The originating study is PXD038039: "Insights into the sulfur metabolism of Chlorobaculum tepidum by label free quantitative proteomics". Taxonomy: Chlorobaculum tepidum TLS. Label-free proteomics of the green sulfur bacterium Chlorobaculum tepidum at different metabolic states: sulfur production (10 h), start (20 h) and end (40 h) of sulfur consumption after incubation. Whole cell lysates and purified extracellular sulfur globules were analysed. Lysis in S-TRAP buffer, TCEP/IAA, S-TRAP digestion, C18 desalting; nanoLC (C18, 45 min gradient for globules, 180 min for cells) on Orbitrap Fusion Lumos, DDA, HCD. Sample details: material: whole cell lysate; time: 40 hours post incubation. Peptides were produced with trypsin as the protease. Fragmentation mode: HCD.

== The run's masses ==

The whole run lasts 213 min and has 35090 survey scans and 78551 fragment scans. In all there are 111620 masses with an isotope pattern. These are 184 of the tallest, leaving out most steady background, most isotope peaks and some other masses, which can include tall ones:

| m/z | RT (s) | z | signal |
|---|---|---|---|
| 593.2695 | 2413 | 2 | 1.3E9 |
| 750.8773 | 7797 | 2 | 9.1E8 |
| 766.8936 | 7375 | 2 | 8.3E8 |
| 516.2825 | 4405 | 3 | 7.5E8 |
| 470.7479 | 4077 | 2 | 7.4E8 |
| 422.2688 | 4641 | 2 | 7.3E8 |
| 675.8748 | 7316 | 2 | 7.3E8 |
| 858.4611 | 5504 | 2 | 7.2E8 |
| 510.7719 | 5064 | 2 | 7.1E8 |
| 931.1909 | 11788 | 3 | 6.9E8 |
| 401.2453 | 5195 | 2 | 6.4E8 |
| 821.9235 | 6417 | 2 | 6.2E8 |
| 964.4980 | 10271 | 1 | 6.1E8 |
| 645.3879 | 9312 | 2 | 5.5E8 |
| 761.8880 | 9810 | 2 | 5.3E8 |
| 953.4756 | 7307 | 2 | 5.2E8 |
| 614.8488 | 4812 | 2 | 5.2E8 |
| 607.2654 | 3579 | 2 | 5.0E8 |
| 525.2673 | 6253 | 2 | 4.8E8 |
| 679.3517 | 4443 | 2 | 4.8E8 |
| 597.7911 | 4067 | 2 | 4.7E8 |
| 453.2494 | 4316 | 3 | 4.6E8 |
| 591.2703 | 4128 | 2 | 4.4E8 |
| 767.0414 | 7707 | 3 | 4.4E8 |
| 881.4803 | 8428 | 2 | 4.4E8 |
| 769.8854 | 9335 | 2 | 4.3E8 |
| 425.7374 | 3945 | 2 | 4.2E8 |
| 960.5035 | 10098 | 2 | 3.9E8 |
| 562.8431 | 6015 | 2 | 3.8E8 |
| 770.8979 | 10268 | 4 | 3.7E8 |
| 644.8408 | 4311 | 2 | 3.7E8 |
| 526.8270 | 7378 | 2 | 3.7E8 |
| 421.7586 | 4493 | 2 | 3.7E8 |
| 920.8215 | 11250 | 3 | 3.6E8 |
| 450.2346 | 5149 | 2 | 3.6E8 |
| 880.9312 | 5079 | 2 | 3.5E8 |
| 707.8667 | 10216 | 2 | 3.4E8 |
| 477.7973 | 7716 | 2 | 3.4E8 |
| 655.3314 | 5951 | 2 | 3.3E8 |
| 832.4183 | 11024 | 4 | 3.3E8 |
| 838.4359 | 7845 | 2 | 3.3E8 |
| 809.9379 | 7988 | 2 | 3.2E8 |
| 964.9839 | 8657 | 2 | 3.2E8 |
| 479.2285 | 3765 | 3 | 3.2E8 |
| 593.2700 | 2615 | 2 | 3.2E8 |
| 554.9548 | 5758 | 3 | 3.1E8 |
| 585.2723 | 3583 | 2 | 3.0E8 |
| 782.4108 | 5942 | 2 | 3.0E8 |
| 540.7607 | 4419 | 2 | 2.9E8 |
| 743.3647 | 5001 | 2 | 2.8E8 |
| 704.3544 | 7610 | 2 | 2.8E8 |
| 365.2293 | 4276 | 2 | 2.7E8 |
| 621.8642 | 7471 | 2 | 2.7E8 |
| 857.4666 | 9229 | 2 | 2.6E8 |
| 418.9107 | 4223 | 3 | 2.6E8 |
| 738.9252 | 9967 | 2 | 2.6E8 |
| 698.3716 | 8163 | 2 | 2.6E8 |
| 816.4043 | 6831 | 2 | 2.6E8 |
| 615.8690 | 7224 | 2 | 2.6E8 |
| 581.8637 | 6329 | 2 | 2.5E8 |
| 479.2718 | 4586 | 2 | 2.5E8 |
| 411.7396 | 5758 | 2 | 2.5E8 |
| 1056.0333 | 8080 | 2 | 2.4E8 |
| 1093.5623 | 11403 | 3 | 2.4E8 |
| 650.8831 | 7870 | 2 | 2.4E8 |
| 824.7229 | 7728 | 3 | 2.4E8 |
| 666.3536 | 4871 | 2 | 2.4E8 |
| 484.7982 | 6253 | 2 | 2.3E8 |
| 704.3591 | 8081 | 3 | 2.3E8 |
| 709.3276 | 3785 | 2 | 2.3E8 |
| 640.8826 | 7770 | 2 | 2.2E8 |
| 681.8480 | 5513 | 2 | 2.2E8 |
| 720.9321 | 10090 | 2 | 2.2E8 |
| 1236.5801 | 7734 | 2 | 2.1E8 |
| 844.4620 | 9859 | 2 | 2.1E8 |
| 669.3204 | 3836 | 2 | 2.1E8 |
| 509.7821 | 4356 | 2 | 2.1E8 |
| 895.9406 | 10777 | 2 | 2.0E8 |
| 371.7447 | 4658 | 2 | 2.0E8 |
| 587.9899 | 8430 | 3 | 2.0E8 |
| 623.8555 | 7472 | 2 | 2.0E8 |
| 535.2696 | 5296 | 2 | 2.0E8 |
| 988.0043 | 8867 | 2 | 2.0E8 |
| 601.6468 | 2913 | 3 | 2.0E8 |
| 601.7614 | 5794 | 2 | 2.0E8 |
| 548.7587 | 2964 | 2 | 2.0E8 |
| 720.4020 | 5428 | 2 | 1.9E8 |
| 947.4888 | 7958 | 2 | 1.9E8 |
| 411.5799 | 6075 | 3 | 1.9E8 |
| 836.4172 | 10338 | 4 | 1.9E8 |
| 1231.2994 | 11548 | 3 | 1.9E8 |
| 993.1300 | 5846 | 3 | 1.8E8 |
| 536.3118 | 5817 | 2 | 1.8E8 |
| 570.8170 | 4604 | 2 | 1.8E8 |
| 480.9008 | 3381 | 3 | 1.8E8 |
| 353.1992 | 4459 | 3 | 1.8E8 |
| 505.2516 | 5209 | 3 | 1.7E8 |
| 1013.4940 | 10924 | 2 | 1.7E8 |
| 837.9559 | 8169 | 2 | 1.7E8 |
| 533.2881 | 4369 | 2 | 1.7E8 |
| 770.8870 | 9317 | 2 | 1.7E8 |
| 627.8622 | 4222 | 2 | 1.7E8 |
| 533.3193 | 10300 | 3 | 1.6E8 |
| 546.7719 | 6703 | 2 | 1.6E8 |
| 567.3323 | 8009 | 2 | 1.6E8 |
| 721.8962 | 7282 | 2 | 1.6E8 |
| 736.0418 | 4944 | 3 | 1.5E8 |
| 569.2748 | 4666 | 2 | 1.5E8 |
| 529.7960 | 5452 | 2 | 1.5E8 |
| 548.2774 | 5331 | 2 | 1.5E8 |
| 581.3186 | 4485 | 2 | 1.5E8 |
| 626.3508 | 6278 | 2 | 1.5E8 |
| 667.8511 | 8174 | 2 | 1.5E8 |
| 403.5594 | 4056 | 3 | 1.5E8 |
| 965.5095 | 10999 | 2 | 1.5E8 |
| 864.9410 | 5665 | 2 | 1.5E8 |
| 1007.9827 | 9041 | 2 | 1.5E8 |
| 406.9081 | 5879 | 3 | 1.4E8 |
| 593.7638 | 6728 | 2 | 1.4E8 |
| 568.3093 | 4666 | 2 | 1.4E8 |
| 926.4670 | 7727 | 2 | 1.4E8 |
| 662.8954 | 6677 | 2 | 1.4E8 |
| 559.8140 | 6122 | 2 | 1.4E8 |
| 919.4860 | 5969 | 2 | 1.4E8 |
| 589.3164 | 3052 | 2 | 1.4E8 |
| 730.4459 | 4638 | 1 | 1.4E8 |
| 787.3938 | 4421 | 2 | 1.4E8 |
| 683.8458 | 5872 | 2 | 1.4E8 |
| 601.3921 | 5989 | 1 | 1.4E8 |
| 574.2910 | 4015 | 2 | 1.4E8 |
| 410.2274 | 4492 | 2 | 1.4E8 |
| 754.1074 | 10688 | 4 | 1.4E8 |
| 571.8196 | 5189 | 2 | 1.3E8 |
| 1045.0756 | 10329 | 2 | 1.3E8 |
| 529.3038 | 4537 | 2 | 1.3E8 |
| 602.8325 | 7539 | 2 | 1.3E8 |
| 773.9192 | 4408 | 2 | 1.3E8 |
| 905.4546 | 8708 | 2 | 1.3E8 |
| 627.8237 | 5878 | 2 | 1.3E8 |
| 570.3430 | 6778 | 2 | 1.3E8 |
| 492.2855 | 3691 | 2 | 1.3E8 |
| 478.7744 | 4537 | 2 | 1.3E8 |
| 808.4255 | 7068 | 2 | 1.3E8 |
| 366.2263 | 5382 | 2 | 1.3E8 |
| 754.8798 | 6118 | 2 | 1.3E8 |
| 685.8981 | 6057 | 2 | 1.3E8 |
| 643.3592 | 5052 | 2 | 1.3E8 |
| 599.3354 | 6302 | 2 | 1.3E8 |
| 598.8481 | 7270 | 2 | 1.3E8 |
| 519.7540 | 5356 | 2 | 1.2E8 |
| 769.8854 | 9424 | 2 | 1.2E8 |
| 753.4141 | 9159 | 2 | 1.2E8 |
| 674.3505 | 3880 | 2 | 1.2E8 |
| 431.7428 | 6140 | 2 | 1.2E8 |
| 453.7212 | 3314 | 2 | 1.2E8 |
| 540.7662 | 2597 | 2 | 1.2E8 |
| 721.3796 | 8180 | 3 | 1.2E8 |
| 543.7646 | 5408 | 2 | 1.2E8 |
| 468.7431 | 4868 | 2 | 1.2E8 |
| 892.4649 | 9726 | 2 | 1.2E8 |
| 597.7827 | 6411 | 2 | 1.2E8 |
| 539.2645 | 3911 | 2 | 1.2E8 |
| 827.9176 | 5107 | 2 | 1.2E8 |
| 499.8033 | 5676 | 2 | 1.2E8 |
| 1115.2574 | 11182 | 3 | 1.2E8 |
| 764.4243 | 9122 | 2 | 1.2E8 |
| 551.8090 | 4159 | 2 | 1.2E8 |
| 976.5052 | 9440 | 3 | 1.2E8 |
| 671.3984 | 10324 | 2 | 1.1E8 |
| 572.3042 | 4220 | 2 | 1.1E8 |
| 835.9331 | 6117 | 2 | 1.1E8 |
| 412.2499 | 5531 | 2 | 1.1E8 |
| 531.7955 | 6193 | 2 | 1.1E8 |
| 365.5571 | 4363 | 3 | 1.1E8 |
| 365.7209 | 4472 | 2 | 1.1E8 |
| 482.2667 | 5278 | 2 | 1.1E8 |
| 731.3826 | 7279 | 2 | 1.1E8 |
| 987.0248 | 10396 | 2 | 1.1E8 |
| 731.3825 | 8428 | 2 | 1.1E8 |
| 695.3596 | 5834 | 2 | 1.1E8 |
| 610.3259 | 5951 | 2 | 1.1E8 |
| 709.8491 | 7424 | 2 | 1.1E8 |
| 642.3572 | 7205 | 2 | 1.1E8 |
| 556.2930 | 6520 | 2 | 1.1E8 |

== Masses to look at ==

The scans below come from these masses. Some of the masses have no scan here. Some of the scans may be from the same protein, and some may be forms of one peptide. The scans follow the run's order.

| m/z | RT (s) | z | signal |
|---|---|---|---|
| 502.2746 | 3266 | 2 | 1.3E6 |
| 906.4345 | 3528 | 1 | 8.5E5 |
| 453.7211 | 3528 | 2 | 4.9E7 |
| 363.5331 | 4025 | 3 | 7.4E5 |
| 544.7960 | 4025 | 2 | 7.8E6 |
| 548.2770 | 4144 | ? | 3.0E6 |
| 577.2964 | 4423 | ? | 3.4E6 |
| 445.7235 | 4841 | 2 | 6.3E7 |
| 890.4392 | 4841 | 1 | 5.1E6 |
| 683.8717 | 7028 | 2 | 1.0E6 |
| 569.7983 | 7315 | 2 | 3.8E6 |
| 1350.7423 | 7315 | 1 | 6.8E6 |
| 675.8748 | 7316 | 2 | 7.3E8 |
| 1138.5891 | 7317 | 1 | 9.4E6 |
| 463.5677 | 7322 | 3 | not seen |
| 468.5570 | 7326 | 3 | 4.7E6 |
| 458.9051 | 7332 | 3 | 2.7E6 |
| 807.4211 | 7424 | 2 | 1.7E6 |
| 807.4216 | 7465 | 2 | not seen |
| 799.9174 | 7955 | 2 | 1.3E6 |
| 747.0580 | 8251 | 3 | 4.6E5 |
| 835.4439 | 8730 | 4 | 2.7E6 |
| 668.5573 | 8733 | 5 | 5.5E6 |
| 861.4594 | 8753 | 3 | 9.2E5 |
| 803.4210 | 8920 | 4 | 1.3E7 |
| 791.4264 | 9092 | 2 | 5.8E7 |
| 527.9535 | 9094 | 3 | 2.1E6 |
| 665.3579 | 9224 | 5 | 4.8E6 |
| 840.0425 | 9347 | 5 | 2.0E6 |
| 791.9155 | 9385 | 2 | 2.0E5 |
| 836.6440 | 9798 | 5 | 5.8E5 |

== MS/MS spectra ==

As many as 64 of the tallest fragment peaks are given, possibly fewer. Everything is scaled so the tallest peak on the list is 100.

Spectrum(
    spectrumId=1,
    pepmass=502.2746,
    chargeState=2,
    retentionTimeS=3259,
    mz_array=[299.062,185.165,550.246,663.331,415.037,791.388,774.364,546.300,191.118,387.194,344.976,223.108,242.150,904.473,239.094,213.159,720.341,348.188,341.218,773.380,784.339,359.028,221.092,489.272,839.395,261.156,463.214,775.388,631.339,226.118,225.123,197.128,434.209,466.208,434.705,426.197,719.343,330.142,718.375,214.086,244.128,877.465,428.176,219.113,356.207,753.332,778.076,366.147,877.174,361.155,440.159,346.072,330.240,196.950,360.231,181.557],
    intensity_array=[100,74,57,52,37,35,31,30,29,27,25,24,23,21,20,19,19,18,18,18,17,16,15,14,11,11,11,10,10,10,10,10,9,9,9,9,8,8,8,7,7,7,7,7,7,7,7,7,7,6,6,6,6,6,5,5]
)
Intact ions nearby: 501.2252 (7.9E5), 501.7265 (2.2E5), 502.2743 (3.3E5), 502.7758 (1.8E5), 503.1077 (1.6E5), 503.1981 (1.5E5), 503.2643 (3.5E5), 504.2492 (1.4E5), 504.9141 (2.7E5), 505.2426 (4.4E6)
Interpreted peaks:
261.156,y2
348.188,y3
463.214,y4
550.246,y5
663.331,y6
791.388,y7
904.473,y8
213.159,b2
341.218,b3
244.128,y2-NH3
223.108,y4-H2O++
773.380,y7-H2O
774.364,y7-NH3
387.194,y7-H2O++
185.165,a2
242.150,internal-LQ
Rank 1: VLQISDSNK
Posterior probability: 0.99
From: Peroxiredoxin (CT1747, Q8KBN8)

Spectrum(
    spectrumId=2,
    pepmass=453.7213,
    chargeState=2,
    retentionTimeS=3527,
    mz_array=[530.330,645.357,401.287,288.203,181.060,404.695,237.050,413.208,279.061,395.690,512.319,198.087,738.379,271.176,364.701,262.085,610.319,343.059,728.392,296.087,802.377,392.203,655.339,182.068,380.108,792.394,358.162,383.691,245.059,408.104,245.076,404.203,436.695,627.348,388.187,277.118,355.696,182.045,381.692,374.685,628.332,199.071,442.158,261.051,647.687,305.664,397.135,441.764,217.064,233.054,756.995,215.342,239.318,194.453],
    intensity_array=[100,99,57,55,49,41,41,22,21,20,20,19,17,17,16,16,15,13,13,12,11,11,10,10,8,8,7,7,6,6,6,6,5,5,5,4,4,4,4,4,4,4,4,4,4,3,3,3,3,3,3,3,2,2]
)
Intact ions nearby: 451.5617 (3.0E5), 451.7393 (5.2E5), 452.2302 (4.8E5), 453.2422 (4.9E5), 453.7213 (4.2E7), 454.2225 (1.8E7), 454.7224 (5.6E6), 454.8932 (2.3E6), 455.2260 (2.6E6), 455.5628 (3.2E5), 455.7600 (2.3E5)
Interpreted peaks:
288.203,y2
401.287,y3
530.330,y4
645.357,y5
792.394,y6
262.085,b2
271.176,y2-NH3
512.319,y4-H2O
627.348,y5-H2O
628.332,y5-NH3
728.392,y6-CH4SO
388.187,y6-NH3++
198.087,b2-CH4SO
245.059,b2-NH3
442.158,b4-CH4SO
245.076,internal-DE
358.162,internal-DEI
Rank 1: NM(ox)DEILR
Posterior probability: 0.99
From: Peroxiredoxin (CT1747, Q8KBN8)

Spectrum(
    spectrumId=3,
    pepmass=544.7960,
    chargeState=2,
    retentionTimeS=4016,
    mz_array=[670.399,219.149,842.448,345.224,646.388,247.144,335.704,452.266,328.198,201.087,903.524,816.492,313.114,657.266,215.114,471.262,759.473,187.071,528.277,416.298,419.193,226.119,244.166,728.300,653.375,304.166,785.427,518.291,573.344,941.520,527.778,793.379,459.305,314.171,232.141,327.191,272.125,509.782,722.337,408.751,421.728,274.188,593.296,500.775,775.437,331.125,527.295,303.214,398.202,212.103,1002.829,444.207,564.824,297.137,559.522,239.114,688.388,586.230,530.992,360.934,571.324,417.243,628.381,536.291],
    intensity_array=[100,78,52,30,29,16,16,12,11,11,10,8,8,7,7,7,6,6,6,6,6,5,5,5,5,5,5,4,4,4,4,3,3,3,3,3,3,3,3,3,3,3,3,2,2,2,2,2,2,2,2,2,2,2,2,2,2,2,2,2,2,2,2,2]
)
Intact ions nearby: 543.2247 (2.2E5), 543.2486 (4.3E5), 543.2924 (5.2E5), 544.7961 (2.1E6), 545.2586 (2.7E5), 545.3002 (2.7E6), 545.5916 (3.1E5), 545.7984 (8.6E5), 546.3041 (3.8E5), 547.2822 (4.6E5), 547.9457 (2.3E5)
Interpreted peaks:
274.188,y2
459.305,y4
573.344,y5
670.399,y6
335.704,y6++
785.427,y7
842.448,y8
421.728,y8++
941.520,y9
471.262,y9++
247.144,b2
304.166,b3
419.193,b4
653.375,y6-NH3
327.191,y6-NH3++
219.149,a2
212.103,internal-PN
272.125,internal-VGD
Rank 1: FVGDPNGKVR
Posterior probability: 0.99
From: Peroxiredoxin (CT1747, Q8KBN8)

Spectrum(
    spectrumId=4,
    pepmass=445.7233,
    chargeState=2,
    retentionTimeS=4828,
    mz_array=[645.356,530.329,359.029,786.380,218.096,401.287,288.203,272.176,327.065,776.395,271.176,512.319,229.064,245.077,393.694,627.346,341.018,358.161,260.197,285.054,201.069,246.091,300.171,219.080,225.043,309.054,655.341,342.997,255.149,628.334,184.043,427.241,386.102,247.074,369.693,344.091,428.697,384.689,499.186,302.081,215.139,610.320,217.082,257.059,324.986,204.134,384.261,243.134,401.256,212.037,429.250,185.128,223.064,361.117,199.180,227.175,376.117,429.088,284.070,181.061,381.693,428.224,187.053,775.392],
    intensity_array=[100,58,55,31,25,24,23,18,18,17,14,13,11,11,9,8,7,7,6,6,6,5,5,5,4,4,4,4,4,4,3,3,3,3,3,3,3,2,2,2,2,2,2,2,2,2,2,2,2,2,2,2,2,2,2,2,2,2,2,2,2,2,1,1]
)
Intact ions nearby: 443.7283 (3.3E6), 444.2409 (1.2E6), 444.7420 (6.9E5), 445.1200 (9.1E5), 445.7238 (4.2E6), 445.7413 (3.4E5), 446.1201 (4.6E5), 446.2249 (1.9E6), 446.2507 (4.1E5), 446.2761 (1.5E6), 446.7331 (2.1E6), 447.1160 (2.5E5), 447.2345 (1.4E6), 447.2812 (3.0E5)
Compared with scan 2, this peptide measures about 16.00 Da lighter. Shared peaks include scan 2's y2, y3, y4 and y5. Shifted by that mass: scan 2's b2 to 246.091, y6 to 776.395.
Interpreted peaks:
288.203,y2
401.287,y3
530.329,y4
645.356,y5
776.395,y6
246.091,b2
361.117,b3
271.176,y2-NH3
384.261,y3-NH3
512.319,y4-H2O
627.346,y5-H2O
628.334,y5-NH3
229.064,b2-NH3
344.091,b3-NH3
218.096,a2
199.180,internal-IL-CO
215.139,internal-EI-CO
217.082,internal-DE-CO
219.080,internal-MD-CO
227.175,internal-IL
243.134,internal-EI
245.077,internal-DE
247.074,internal-MD
358.161,internal-DEI
376.117,internal-MDE
Rank 1: NMDEILR
Posterior probability: 0.99
From: Peroxiredoxin (CT1747, Q8KBN8)

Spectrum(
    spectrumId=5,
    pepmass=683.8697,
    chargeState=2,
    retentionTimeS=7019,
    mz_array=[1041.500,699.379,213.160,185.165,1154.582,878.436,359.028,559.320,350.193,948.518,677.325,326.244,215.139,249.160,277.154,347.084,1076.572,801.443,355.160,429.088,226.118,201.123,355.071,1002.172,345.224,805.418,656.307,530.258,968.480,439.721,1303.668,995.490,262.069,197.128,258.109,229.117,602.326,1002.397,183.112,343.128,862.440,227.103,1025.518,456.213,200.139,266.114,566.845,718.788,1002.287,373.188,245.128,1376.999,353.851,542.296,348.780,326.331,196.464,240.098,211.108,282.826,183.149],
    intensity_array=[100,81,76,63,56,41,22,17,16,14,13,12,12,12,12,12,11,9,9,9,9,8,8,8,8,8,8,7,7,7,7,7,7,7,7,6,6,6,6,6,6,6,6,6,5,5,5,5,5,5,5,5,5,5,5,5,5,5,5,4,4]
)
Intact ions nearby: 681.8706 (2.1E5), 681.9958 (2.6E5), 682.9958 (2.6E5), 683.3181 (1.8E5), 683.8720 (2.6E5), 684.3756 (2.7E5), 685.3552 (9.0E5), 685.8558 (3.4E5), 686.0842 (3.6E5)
Interpreted peaks: no assignments
Rank 1: not identified

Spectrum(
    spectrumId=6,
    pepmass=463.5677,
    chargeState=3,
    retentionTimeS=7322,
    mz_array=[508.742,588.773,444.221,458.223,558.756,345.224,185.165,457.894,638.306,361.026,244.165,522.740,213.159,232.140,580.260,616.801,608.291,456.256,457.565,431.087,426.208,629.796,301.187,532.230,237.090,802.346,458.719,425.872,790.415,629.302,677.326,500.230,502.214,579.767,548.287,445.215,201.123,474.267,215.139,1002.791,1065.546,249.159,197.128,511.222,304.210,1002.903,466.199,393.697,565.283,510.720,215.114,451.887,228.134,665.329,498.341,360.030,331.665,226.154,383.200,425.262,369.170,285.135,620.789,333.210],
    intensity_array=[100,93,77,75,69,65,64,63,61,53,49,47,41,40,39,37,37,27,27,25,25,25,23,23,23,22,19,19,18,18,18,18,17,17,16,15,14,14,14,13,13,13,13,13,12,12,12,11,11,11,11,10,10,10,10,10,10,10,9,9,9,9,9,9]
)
Interpreted peaks:
232.140,y2
345.224,y3
369.170,y6++
532.230,y8++
588.773,y9++
638.306,y10++
425.872,y10+++
213.159,b2
215.114,y2-NH3
579.767,y9-H2O++
580.260,y9-NH3++
629.302,y10-H2O++
629.796,y10-NH3++
185.165,a2
457.565,parent-H2O+++
457.894,parent-NH3+++
426.208,y10+++ 13C
Rank 1: LVLYYPQEIGR and a calcium ion in place of two protons (+37.947 Da), position not fixed by the fragments
Posterior probability: 0.90
From: Peroxiredoxin (CT1747, Q8KBN8)

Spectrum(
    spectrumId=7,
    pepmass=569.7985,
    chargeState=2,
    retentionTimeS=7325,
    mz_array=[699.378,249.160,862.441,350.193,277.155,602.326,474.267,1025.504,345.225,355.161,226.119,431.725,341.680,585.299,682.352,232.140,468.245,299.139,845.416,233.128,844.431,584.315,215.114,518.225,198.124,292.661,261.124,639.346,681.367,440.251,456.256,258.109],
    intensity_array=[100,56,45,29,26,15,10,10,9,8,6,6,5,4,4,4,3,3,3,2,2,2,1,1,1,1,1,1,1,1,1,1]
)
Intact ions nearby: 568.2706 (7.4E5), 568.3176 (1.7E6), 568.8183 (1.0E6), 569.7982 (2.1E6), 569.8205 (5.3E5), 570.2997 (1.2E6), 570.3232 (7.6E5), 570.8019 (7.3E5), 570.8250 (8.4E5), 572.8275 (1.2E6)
Interpreted peaks:
232.140,y2
345.225,y3
474.267,y4
602.326,y5
699.378,y6
350.193,y6++
862.441,y7
431.725,y7++
1025.504,y8
277.155,b2
215.114,y2-NH3
456.256,y4-H2O
584.315,y5-H2O
585.299,y5-NH3
292.661,y5-H2O++
681.367,y6-H2O
682.352,y6-NH3
341.680,y6-NH3++
844.431,y7-H2O
845.416,y7-NH3
249.160,a2
198.124,internal-PQ-CO
226.119,internal-PQ
233.128,internal-YP-CO
258.109,internal-QE
261.124,internal-YP
355.161,internal-PQE
468.245,internal-PQEI
518.225,internal-YPQE
Rank 1: LYYPQEIGR
Posterior probability: 0.99
From: Peroxiredoxin (CT1747, Q8KBN8)

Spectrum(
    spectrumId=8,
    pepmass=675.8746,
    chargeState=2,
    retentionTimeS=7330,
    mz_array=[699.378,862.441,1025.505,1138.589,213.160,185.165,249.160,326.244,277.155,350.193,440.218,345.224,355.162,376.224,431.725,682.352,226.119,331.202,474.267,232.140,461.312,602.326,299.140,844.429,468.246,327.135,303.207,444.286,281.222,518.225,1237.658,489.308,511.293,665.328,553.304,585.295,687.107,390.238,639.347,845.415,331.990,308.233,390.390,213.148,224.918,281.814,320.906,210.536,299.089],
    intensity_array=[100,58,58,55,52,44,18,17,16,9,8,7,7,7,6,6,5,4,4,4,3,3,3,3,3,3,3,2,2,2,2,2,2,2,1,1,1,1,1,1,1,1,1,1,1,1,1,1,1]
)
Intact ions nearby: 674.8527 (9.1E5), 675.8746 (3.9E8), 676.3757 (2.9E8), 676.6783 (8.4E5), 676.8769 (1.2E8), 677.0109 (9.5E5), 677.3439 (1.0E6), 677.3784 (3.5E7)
Against scan 6, the neutral mass is about 37.95 Da lighter. Recurring here: that scan's b2, y2 and y3. Shifted by that mass, divided by the ion's charge: scan 6's y6++ to 350.193.
Interpreted peaks:
232.140,y2
345.224,y3
474.267,y4
602.326,y5
699.378,y6
350.193,y6++
862.441,y7
431.725,y7++
1025.505,y8
1138.589,y9
1237.658,y10
213.160,b2
326.244,b3
489.308,b4
585.295,y5-NH3
682.352,y6-NH3
844.429,y7-H2O
845.415,y7-NH3
308.233,b3-H2O
185.165,a2
461.312,a4
226.119,internal-PQ
249.160,internal-LY-CO
277.155,internal-LY
299.140,internal-YY-CO
327.135,internal-YY
355.162,internal-PQE
376.224,internal-VLY
440.218,internal-LYY
468.246,internal-PQEI
518.225,internal-YPQE
Rank 1: LVLYYPQEIGR
Posterior probability: 0.99
From: Peroxiredoxin (CT1747, Q8KBN8)

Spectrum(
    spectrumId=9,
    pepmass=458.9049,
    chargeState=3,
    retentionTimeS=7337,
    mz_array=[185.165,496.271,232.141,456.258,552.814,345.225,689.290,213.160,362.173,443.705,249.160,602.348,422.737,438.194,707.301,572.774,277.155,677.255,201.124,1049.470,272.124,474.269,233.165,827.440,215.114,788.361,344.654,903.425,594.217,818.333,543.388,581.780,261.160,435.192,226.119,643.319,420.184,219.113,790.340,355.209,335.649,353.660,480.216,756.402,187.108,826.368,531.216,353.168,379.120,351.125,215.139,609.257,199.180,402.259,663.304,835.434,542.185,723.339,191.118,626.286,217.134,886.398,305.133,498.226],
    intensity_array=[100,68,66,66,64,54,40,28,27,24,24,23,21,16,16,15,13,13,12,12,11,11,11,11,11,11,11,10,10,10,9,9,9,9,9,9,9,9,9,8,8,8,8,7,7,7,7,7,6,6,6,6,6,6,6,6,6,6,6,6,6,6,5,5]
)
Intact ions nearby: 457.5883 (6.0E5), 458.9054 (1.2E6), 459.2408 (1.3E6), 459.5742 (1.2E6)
Relative to scan 8, the neutral mass is about 23.96 Da heavier. Recurring here: scan 8's b2, y2 and y3. Shifted by that mass, divided by the ion's charge: that scan's y4 to 498.226, y5 to 626.286, y6 to 723.339, y6++ to 362.173, y7 to 886.398.
Interpreted peaks:
232.141,y2
345.225,y3
498.226,y4
626.286,y5
723.339,y6
362.173,y6++
886.398,y7
443.705,y7++
1049.470,y8
581.780,y9++
213.160,b2
215.114,y2-NH3
480.216,y4-H2O
609.257,y5-NH3
305.133,y5-NH3++
353.168,y6-H2O++
353.660,y6-NH3++
435.192,y7-NH3++
572.774,y9-H2O++
185.165,a2
379.120,internal-PQE(al)
542.185,internal-YPQE(al)
Rank 1: LVLYYPQEIGR, carrying an aluminium ion in place of three protons (+23.958 Da) at an undetermined site
Posterior probability: 0.90
From: Peroxiredoxin (CT1747, Q8KBN8)

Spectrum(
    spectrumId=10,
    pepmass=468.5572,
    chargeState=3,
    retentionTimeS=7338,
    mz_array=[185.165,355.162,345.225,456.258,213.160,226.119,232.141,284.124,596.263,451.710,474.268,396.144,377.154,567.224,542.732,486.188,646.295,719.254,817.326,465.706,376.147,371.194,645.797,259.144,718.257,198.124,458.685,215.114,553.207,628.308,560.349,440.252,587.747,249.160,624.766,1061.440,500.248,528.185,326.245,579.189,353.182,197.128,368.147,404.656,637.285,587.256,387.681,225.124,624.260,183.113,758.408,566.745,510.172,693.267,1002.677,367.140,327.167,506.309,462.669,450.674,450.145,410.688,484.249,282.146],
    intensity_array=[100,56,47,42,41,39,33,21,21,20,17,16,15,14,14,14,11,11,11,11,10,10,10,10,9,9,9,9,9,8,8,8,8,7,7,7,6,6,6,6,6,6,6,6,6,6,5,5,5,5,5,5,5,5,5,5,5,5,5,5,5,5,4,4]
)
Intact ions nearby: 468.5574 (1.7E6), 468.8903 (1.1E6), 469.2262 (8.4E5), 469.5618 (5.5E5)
Relative to scan 8, the neutral mass is about 52.92 Da heavier. Shared peaks include that scan's b2, b3, y2 and y3.
Interpreted peaks:
232.141,y2
345.225,y3
213.160,b2
326.245,b3
215.114,y2-NH3
587.256,y9-H2O++
587.747,y9-NH3++
185.165,a2
Rank 1: LVLYYPQEIGR + an iron(III) ion in place of three protons (+52.911 Da) (site open)
Posterior probability: 0.90
From: Peroxiredoxin (CT1747, Q8KBN8)

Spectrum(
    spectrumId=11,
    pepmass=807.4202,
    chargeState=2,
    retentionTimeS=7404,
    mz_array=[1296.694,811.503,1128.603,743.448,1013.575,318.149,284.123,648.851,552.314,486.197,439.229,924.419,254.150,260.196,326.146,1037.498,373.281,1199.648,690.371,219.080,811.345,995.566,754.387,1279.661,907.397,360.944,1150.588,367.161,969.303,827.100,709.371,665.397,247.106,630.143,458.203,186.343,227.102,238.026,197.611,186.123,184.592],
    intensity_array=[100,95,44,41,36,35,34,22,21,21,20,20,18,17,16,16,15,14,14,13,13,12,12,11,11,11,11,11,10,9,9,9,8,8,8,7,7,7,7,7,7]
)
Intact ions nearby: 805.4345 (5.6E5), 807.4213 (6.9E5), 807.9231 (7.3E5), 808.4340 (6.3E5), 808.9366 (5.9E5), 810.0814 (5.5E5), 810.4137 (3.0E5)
Interpreted peaks:
260.196,y2
373.281,y3
811.503,y7
1013.575,y8
1128.603,y9
1199.648,y10
1296.694,y11
648.851,y11++
318.149,b3
1279.661,y11-NH3
254.150,b3-CH4SO
219.080,internal-AM(ox)
284.123,internal-PAD
326.146,internal-PNN
439.229,internal-PNNL
486.197,internal-PADW(ox)
552.314,internal-PNNLL
665.397,internal-PNNLLI
Rank 1: VAM(ox)PADW(ox)PNNLLIK
Posterior probability: 0.75
From: Peroxiredoxin (CT1747, Q8KBN8), if the peptide is right

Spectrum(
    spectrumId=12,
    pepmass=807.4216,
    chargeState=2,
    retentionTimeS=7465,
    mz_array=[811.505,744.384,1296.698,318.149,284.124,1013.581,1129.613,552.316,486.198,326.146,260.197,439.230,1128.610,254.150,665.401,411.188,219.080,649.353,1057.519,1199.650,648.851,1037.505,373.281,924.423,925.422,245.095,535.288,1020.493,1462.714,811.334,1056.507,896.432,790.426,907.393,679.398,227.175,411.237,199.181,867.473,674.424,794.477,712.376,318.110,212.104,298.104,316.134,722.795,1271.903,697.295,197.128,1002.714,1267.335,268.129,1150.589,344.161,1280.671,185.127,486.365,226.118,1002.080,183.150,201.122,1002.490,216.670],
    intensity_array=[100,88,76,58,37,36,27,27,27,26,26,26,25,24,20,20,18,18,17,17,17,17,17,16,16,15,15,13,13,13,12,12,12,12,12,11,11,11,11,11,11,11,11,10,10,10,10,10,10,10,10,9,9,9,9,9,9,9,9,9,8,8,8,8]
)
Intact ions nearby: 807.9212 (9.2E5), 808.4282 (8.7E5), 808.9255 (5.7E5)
Interpreted peaks:
260.197,y2
373.281,y3
486.365,y4
811.505,y7
1013.581,y8
1128.610,y9
1199.650,y10
1296.698,y11
648.851,y11++
318.149,b3
794.477,y7-NH3
254.150,b3-CH4SO
284.124,internal-PAD
316.134,internal-AM(ox)P
326.146,internal-PNN
439.230,internal-PNNL
486.198,internal-PADW(ox)
552.316,internal-PNNLL
665.401,internal-PNNLLI
697.295,internal-PADW(ox)PN
649.353,y11++ 13C
1129.613,y9 13C
Rank 1: VAM(ox)PADW(ox)PNNLLIK
Posterior probability: 0.75
From: Peroxiredoxin (CT1747, Q8KBN8), if the peptide is right

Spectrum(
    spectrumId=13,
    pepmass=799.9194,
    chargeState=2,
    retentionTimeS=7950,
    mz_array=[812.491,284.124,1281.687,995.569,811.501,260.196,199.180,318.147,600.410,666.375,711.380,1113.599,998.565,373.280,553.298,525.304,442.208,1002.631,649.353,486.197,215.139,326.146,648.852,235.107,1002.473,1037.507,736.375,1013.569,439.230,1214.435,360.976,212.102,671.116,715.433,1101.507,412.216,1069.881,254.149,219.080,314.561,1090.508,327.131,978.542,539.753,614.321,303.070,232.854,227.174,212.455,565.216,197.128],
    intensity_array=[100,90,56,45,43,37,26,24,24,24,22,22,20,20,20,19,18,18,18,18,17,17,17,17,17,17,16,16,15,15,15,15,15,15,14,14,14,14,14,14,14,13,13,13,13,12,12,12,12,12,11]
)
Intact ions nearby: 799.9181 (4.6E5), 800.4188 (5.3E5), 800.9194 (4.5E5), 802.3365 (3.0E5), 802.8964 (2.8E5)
Interpreted peaks:
260.196,y2
373.280,y3
600.410,y5
715.433,y6
812.491,y7
998.565,y8
1113.599,y9
1281.687,y11
318.147,b3
254.149,b3-CH4SO
284.124,internal-PAD
327.131,internal-PN(deam)N
553.298,internal-PN(deam)NLL
Rank 1: VAM(ox)PADWPN(deam)NLLIK
Posterior probability: 0.90
Competing matches: VAM(ox)PADWPNN(deam)LLIK, 0.05
The doubt is over which residue is modified.
From: Peroxiredoxin (CT1747, Q8KBN8)

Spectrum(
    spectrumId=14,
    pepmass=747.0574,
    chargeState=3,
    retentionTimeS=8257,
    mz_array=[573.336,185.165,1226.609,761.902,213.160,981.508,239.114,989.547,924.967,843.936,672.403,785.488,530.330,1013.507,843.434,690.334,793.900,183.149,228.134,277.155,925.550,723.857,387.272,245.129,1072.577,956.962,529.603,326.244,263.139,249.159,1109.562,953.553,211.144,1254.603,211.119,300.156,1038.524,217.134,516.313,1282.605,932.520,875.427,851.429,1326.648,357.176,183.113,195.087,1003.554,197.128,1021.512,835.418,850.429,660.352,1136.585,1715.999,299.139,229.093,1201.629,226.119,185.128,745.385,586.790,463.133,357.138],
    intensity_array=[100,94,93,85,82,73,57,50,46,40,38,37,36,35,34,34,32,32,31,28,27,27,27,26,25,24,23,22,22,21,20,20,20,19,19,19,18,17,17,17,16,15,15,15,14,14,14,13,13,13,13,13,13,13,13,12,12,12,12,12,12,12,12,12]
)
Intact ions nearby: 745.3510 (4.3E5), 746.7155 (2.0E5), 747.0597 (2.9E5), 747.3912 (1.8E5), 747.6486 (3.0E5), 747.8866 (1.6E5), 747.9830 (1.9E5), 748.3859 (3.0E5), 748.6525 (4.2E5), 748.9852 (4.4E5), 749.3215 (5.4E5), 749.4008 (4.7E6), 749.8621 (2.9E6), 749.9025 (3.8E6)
Interpreted peaks:
530.330,y4
793.900,y13++
875.427,y14++
956.962,y15++
1013.507,y16++
213.160,b2
326.244,b3
761.902,y13-CH4SO++
843.434,y14-CH4SO++
924.967,y15-CH4SO++
981.508,y16-CH4SO++
185.165,a2
843.936,y14-CH4SO++ 13C
Rank 1: LVLYYPQEIGRNM(ox)DEILR at M+1
Posterior probability: 0.90
From: Peroxiredoxin (CT1747, Q8KBN8)

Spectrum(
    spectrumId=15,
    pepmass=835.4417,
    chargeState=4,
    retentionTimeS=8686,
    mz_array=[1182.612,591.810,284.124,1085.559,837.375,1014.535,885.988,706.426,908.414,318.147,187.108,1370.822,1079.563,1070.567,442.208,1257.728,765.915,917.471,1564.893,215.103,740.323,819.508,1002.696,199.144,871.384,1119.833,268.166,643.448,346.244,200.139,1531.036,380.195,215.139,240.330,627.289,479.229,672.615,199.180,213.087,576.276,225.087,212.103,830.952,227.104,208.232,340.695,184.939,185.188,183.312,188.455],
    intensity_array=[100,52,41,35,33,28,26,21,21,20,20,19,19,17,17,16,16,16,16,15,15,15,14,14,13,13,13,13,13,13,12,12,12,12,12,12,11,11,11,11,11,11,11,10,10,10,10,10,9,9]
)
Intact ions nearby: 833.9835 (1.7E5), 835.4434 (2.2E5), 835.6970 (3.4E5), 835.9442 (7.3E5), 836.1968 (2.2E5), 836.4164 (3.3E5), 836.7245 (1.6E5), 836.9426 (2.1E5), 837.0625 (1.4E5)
Interpreted peaks:
346.244,y3
917.471,y8
1085.559,y10
1182.612,y11
591.810,y11++
318.147,b3
1070.567,b19-NH3++
284.124,internal-PAD
380.195,internal-PPAN
Rank 1: VAM(ox)PADWPNNLLIKDHVIIPPANNVEDAKK
Posterior probability: 0.60
From: Peroxiredoxin (CT1747, Q8KBN8), if the peptide is right

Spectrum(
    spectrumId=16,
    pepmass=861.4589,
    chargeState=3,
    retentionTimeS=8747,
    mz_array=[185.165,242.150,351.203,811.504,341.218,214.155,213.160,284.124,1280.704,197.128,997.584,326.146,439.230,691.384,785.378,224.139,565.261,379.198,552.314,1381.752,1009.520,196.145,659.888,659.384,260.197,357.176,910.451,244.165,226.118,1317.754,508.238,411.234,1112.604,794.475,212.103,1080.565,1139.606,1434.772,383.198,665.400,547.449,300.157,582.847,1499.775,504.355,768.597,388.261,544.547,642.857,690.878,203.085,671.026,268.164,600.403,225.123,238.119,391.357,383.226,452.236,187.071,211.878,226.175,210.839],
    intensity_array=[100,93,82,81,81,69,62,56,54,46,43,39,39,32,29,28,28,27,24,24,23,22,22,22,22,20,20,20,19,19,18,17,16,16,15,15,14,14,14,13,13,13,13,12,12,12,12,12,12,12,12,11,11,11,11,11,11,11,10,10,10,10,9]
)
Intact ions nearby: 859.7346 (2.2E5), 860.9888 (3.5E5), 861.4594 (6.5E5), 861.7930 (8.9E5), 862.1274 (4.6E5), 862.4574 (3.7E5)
Interpreted peaks:
260.197,y2
600.403,y5
811.504,y7
997.584,y8
1112.604,y9
1280.704,y11
213.160,b2
341.218,b3
794.475,y7-NH3
1434.772,y13-CH4SO
185.165,a2
284.124,internal-PAD
326.146,internal-PNN
439.230,internal-PNNL
552.314,internal-PNNLL
665.400,internal-PNNLLI
Rank 1: VLQISDSNKVAM(ox)PADWPNNLLIK
Posterior probability: 0.90
From: Peroxiredoxin (CT1747, Q8KBN8)

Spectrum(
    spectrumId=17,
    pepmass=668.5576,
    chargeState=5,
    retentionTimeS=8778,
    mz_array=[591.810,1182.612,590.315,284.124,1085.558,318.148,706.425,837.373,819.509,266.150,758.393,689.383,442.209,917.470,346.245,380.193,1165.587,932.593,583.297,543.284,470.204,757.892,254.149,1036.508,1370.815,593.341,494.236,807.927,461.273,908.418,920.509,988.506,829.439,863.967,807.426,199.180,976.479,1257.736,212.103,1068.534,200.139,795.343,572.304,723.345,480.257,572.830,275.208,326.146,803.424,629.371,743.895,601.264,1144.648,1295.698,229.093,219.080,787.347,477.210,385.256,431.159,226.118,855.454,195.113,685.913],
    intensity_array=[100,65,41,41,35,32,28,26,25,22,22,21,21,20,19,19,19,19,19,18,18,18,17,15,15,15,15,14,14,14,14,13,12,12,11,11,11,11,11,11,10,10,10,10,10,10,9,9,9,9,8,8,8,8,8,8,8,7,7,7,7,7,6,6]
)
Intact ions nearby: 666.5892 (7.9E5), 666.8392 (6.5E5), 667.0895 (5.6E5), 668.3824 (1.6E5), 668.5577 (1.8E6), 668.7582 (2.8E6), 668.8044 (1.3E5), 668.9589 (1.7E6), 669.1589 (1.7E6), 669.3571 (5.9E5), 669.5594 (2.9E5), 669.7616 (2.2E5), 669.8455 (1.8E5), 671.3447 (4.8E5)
Interpreted peaks:
275.208,y2
346.245,y3
461.273,y4
590.315,y5
689.383,y6
803.424,y7
917.470,y8
988.506,y9
1085.558,y10
543.284,y10++
1182.612,y11
591.810,y11++
1295.698,y12
318.148,b3
601.264,b6
787.347,b7
572.304,y5-H2O
1068.534,y10-NH3
1165.587,y11-NH3
583.297,y11-NH3++
254.149,b3-CH4SO
723.345,b7-CH4SO
195.113,internal-PP
200.139,internal-AK
212.103,internal-PN
219.080,internal-AM(ox)
229.093,internal-NN
266.150,internal-PPA
284.124,internal-PAD
326.146,internal-PNN
380.193,internal-PPAN
431.159,internal-M(ox)PAD
470.204,internal-PADW
480.257,internal-KDHV
494.236,internal-PPANN
Rank 1: VAM(ox)PADWPNNLLIKDHVIIPPANNVEDAKK
Posterior probability: 0.90
From: Peroxiredoxin (CT1747, Q8KBN8)

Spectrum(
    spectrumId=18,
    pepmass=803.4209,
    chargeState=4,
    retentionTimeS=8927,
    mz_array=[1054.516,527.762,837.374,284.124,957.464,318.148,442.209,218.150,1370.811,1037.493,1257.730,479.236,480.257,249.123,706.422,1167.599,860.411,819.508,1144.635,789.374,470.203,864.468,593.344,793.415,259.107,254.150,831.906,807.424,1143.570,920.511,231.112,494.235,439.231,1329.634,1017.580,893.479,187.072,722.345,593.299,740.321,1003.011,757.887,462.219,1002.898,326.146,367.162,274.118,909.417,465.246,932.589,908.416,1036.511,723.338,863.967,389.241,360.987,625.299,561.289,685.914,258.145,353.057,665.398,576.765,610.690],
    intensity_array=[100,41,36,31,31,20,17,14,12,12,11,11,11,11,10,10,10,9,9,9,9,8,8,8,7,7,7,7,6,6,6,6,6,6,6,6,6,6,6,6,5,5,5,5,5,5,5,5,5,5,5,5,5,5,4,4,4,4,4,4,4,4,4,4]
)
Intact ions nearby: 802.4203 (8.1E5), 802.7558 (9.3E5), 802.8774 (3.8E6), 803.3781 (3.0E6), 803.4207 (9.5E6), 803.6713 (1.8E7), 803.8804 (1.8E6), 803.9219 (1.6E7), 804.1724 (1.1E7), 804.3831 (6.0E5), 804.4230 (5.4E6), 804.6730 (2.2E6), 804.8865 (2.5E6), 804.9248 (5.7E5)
Relative to scan 17, this peptide measures about 128.10 Da lighter. The peaks in common include that scan's b3. Shifted by that mass: scan 17's y3 to 218.150 (y2 here), y5 to 462.219 (y4 here), y6 to 561.289 (y5 here), y8 to 789.374 (y7 here), y9 to 860.411 (y8 here).
Interpreted peaks:
218.150,y2
462.219,y4
561.289,y5
789.374,y7
860.411,y8
957.464,y9
479.236,y9++
1054.516,y10
527.762,y10++
1167.599,y11
318.148,b3
1036.511,y10-H2O
1037.493,y10-NH3
807.424,y15-H2O++
254.150,b3-CH4SO
187.072,internal-AD
284.124,internal-PAD
326.146,internal-PNN
439.231,internal-PNNL
465.246,internal-DHVI
470.203,internal-PADW
480.257,internal-KDHV
494.235,internal-PPANN
665.398,internal-PNNLLI
Rank 1: VAM(ox)PADWPNNLLIKDHVIIPPANNVEDAK
Posterior probability: 0.90
From: Peroxiredoxin (CT1747, Q8KBN8)

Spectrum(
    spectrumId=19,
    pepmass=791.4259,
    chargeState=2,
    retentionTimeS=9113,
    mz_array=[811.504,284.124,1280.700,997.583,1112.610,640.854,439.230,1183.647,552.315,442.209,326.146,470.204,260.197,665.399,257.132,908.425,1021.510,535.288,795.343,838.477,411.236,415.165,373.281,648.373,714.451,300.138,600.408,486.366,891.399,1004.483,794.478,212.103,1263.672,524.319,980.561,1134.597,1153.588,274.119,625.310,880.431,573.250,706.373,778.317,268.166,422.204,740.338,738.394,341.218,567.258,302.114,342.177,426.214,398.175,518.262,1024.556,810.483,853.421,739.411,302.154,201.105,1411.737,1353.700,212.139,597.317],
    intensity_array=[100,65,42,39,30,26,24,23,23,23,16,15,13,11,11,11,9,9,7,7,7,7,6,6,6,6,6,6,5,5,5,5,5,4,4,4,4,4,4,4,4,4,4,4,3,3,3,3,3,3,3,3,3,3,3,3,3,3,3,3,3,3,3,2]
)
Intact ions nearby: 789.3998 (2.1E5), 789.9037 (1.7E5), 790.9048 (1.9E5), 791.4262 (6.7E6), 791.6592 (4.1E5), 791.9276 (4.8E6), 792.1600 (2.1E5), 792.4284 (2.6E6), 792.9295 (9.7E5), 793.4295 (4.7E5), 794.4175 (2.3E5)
Against scan 13, the neutral mass is about 16.99 Da lighter. Shared peaks include that scan's y2, y3 and y5.
Interpreted peaks:
260.197,y2
373.281,y3
486.366,y4
600.408,y5
714.451,y6
811.504,y7
997.583,y8
1112.610,y9
1183.647,y10
1280.700,y11
640.854,y11++
1411.737,y12
706.373,y12++
302.154,b3
794.478,y7-NH3
980.561,y8-NH3
1263.672,y11-NH3
567.258,b6-H2O
212.103,internal-PN
274.119,internal-DW-CO
284.124,internal-PAD
300.138,internal-AMP
302.114,internal-DW
326.146,internal-PNN
341.218,internal-NLL
342.177,internal-NNL
415.165,internal-MPAD
439.230,internal-PNNL
470.204,internal-PADW
552.315,internal-PNNLL
665.399,internal-PNNLLI
Rank 1: VAMPADWPNNLLIK
Posterior probability: 0.99
From: Peroxiredoxin (CT1747, Q8KBN8)

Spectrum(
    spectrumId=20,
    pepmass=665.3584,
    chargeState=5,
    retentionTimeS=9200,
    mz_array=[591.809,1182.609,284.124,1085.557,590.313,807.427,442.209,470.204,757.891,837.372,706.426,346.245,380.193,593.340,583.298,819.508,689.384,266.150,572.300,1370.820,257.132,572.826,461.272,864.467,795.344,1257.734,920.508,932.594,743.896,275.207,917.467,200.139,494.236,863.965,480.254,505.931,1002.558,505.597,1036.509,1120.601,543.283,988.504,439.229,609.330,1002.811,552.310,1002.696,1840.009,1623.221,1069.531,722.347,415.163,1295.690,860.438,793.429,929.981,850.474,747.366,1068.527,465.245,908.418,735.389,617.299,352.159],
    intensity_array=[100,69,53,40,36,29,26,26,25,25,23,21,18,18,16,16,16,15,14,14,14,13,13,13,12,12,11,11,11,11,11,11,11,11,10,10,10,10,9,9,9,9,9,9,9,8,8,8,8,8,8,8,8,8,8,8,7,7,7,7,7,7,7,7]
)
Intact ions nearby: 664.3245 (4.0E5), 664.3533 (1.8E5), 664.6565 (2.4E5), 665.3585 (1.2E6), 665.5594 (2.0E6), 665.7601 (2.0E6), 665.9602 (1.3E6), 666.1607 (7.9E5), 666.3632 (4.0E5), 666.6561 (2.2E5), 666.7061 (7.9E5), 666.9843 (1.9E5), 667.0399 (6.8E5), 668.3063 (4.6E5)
Relative to scan 17, the neutral mass is about 16.00 Da lighter. The peaks in common include that scan's y6, y8, y9, y10, y10++, y11, y11++ and y12.
Interpreted peaks:
275.207,y2
346.245,y3
461.272,y4
590.313,y5
689.384,y6
917.467,y8
988.504,y9
1085.557,y10
543.283,y10++
1182.609,y11
591.809,y11++
1295.690,y12
572.300,y5-H2O
1068.527,y10-NH3
583.298,y11-NH3++
266.150,internal-PPA
284.124,internal-PAD
352.159,internal-DHV
380.193,internal-PPAN
415.163,internal-MPAD
439.229,internal-PNNL
465.245,internal-DHVI
470.204,internal-PADW
480.254,internal-KDHV
494.236,internal-PPANN
552.310,internal-PNNLL
1069.531,y10-NH3 13C
Rank 1: VAMPADWPNNLLIKDHVIIPPANNVEDAKK
Posterior probability: 0.90
From: Peroxiredoxin (CT1747, Q8KBN8)

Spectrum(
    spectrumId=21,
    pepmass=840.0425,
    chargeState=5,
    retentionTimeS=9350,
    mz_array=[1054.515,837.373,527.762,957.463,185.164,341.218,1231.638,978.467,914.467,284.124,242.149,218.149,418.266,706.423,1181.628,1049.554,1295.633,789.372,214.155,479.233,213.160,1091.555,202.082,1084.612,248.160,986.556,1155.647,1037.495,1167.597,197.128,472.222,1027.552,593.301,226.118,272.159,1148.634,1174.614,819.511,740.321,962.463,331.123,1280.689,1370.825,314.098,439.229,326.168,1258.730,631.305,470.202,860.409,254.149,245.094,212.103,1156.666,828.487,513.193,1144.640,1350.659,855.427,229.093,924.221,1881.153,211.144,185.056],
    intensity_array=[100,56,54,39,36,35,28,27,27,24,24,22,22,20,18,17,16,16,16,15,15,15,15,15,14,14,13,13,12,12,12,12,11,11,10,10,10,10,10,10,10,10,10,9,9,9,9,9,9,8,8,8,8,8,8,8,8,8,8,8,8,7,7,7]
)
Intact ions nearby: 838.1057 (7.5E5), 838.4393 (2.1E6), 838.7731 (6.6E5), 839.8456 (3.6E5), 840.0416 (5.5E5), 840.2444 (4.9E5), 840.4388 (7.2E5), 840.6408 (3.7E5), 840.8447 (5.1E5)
Interpreted peaks:
218.149,y2
789.372,y7
860.409,y8
957.463,y9
479.233,y9++
1054.515,y10
527.762,y10++
1167.597,y11
1280.689,y12
213.160,b2
341.218,b3
1037.495,y10-NH3
185.164,a2
1049.554,parent++++
284.124,internal-PAD
439.229,internal-PNNL
470.202,internal-PADW
593.301,internal-PPANNV
Rank 1: VLQISDSNKVAM(ox)PADWPNNLLIKDHVIIPPANNVEDAK at M+1
Posterior probability: 0.60
Competing matches: VLQISDSNKVAMPADW(ox)PNNLLIKDHVIIPPANNVEDAK at M+1, 0.15; VLQISDSNKVAM(ox)PADWPNN(deam)LLIKDHVIIPPANNVEDAK, 0.05
From: Peroxiredoxin (CT1747, Q8KBN8), if the peptide is right

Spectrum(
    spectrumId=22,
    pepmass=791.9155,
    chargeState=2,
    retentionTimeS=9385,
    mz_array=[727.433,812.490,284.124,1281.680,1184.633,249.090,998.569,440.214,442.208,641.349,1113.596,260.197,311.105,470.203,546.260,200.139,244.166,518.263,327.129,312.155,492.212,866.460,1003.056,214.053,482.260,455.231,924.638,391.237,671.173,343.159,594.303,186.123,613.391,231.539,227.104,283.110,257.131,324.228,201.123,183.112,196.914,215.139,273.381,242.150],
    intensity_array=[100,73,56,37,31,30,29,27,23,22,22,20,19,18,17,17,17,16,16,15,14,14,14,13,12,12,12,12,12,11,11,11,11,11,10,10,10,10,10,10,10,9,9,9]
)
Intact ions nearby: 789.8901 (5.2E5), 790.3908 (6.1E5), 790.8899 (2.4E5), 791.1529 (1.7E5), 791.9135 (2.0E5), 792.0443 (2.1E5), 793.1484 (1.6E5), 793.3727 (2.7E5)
Interpreted peaks:
260.197,y2
812.490,y7
998.569,y8
1113.596,y9
1184.633,y10
1281.680,y11
641.349,y11++
284.124,internal-PAD
327.129,internal-PNN(deam)
343.159,internal-NN(deam)L
440.214,internal-PNN(deam)L
470.203,internal-PADW
Rank 1: VAMPADWPNN(deam)LLIK
Posterior probability: 0.45
Competing matches: VAMPADWPN(deam)NLLIK, 0.40
The doubt is over which residue is modified.
From: Peroxiredoxin (CT1747, Q8KBN8)

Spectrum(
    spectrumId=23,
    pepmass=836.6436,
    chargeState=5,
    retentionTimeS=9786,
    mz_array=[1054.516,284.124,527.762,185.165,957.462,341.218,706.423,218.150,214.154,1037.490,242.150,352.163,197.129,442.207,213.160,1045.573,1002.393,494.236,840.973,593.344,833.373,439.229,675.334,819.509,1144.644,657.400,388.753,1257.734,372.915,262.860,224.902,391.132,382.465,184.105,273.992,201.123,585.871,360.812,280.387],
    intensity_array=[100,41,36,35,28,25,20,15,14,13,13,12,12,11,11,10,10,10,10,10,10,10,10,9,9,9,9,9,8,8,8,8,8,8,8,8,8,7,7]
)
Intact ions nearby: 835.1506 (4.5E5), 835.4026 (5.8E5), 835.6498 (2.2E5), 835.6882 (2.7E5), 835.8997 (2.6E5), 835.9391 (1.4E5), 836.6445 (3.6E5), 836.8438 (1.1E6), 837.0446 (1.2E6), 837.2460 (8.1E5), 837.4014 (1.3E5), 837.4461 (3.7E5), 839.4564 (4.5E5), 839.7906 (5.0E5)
Compared with scan 18, the neutral mass is about 968.53 Da heavier. The peaks in common include that scan's y2, y9, y10 and y10++.
Interpreted peaks:
218.150,y2
675.334,y6
957.462,y9
1054.516,y10
527.762,y10++
213.160,b2
341.218,b3
201.123,y2-NH3
1037.490,y10-NH3
185.165,a2
214.154,internal-LQ-CO
242.150,internal-LQ
284.124,internal-PAD
352.163,internal-DHV
439.229,internal-PNNL
494.236,internal-PPANN
Rank 1: VLQISDSNKVAMPADWPNNLLIKDHVIIPPANNVEDAK
Posterior probability: 0.60
From: Peroxiredoxin (CT1747, Q8KBN8), if the peptide is right

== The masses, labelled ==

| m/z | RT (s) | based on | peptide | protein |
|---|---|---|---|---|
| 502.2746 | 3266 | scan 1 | VLQISDSNK | CT1747 |
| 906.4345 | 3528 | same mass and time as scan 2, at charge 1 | NM(ox)DEILR | CT1747 |
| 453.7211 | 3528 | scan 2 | NM(ox)DEILR | CT1747 |
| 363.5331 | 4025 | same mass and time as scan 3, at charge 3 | FVGDPNGKVR | CT1747 |
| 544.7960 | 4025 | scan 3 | FVGDPNGKVR | CT1747 |
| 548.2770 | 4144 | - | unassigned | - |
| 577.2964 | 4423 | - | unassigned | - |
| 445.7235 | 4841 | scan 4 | NMDEILR | CT1747 |
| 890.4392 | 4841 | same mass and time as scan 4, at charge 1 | NMDEILR | CT1747 |
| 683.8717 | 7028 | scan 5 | unassigned | - |
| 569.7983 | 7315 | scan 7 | LYYPQEIGR | CT1747 |
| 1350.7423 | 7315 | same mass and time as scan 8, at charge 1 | LVLYYPQEIGR | CT1747 |
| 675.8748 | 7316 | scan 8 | LVLYYPQEIGR | CT1747 |
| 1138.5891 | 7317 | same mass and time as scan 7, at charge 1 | LYYPQEIGR | CT1747 |
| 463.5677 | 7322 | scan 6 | LVLYYPQEIGR, carrying a calcium ion in place of two protons (+37.947 Da) at an undetermined site | CT1747 |
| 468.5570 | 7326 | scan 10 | LVLYYPQEIGR plus an iron(III) ion in place of three protons (+52.911 Da), site not determined | CT1747 |
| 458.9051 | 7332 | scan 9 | LVLYYPQEIGR + an aluminium ion in place of three protons (+23.958 Da) (site open) | CT1747 |
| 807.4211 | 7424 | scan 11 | VAM(ox)PADW(ox)PNNLLIK (uncertain) | CT1747, if the peptide is right |
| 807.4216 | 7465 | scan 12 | VAM(ox)PADW(ox)PNNLLIK (uncertain) | CT1747, if the peptide is right |
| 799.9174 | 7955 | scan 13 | VAM(ox)PADWPN(deam)NLLIK (site uncertain) | CT1747 |
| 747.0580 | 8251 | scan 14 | LVLYYPQEIGRNM(ox)DEILR at M+1 | CT1747 |
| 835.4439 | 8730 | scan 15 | VAM(ox)PADWPNNLLIKDHVIIPPANNVEDAKK (uncertain) | CT1747, if the peptide is right |
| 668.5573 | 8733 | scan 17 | VAM(ox)PADWPNNLLIKDHVIIPPANNVEDAKK | CT1747 |
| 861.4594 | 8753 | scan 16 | VLQISDSNKVAM(ox)PADWPNNLLIK | CT1747 |
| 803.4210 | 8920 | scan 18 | VAM(ox)PADWPNNLLIKDHVIIPPANNVEDAK | CT1747 |
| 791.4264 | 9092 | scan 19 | VAMPADWPNNLLIK | CT1747 |
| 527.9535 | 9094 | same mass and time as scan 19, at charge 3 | VAMPADWPNNLLIK | CT1747 |
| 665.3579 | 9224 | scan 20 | VAMPADWPNNLLIKDHVIIPPANNVEDAKK | CT1747 |
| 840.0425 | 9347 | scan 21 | VLQISDSNKVAM(ox)PADWPNNLLIKDHVIIPPANNVEDAK at M+1 (uncertain) | CT1747, if the peptide is right |
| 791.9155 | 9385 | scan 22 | VAMPADWPNN(deam)LLIK (site uncertain) | CT1747 |
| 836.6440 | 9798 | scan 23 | VLQISDSNKVAMPADWPNNLLIKDHVIIPPANNVEDAK (uncertain) | CT1747, if the peptide is right |

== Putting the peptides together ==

- Scans 1, 2, 3, 4, 6, 7, 8, 9, 10, 13, 14, 16, 17, 18, 19, 20 and 22: 10 peptides of Peroxiredoxin (CT1747, Q8KBN8). These scans cover residues 122-149 and 153-191 of its 211 residues. Scans 11, 12, 15, 21 and 23 may belong here too.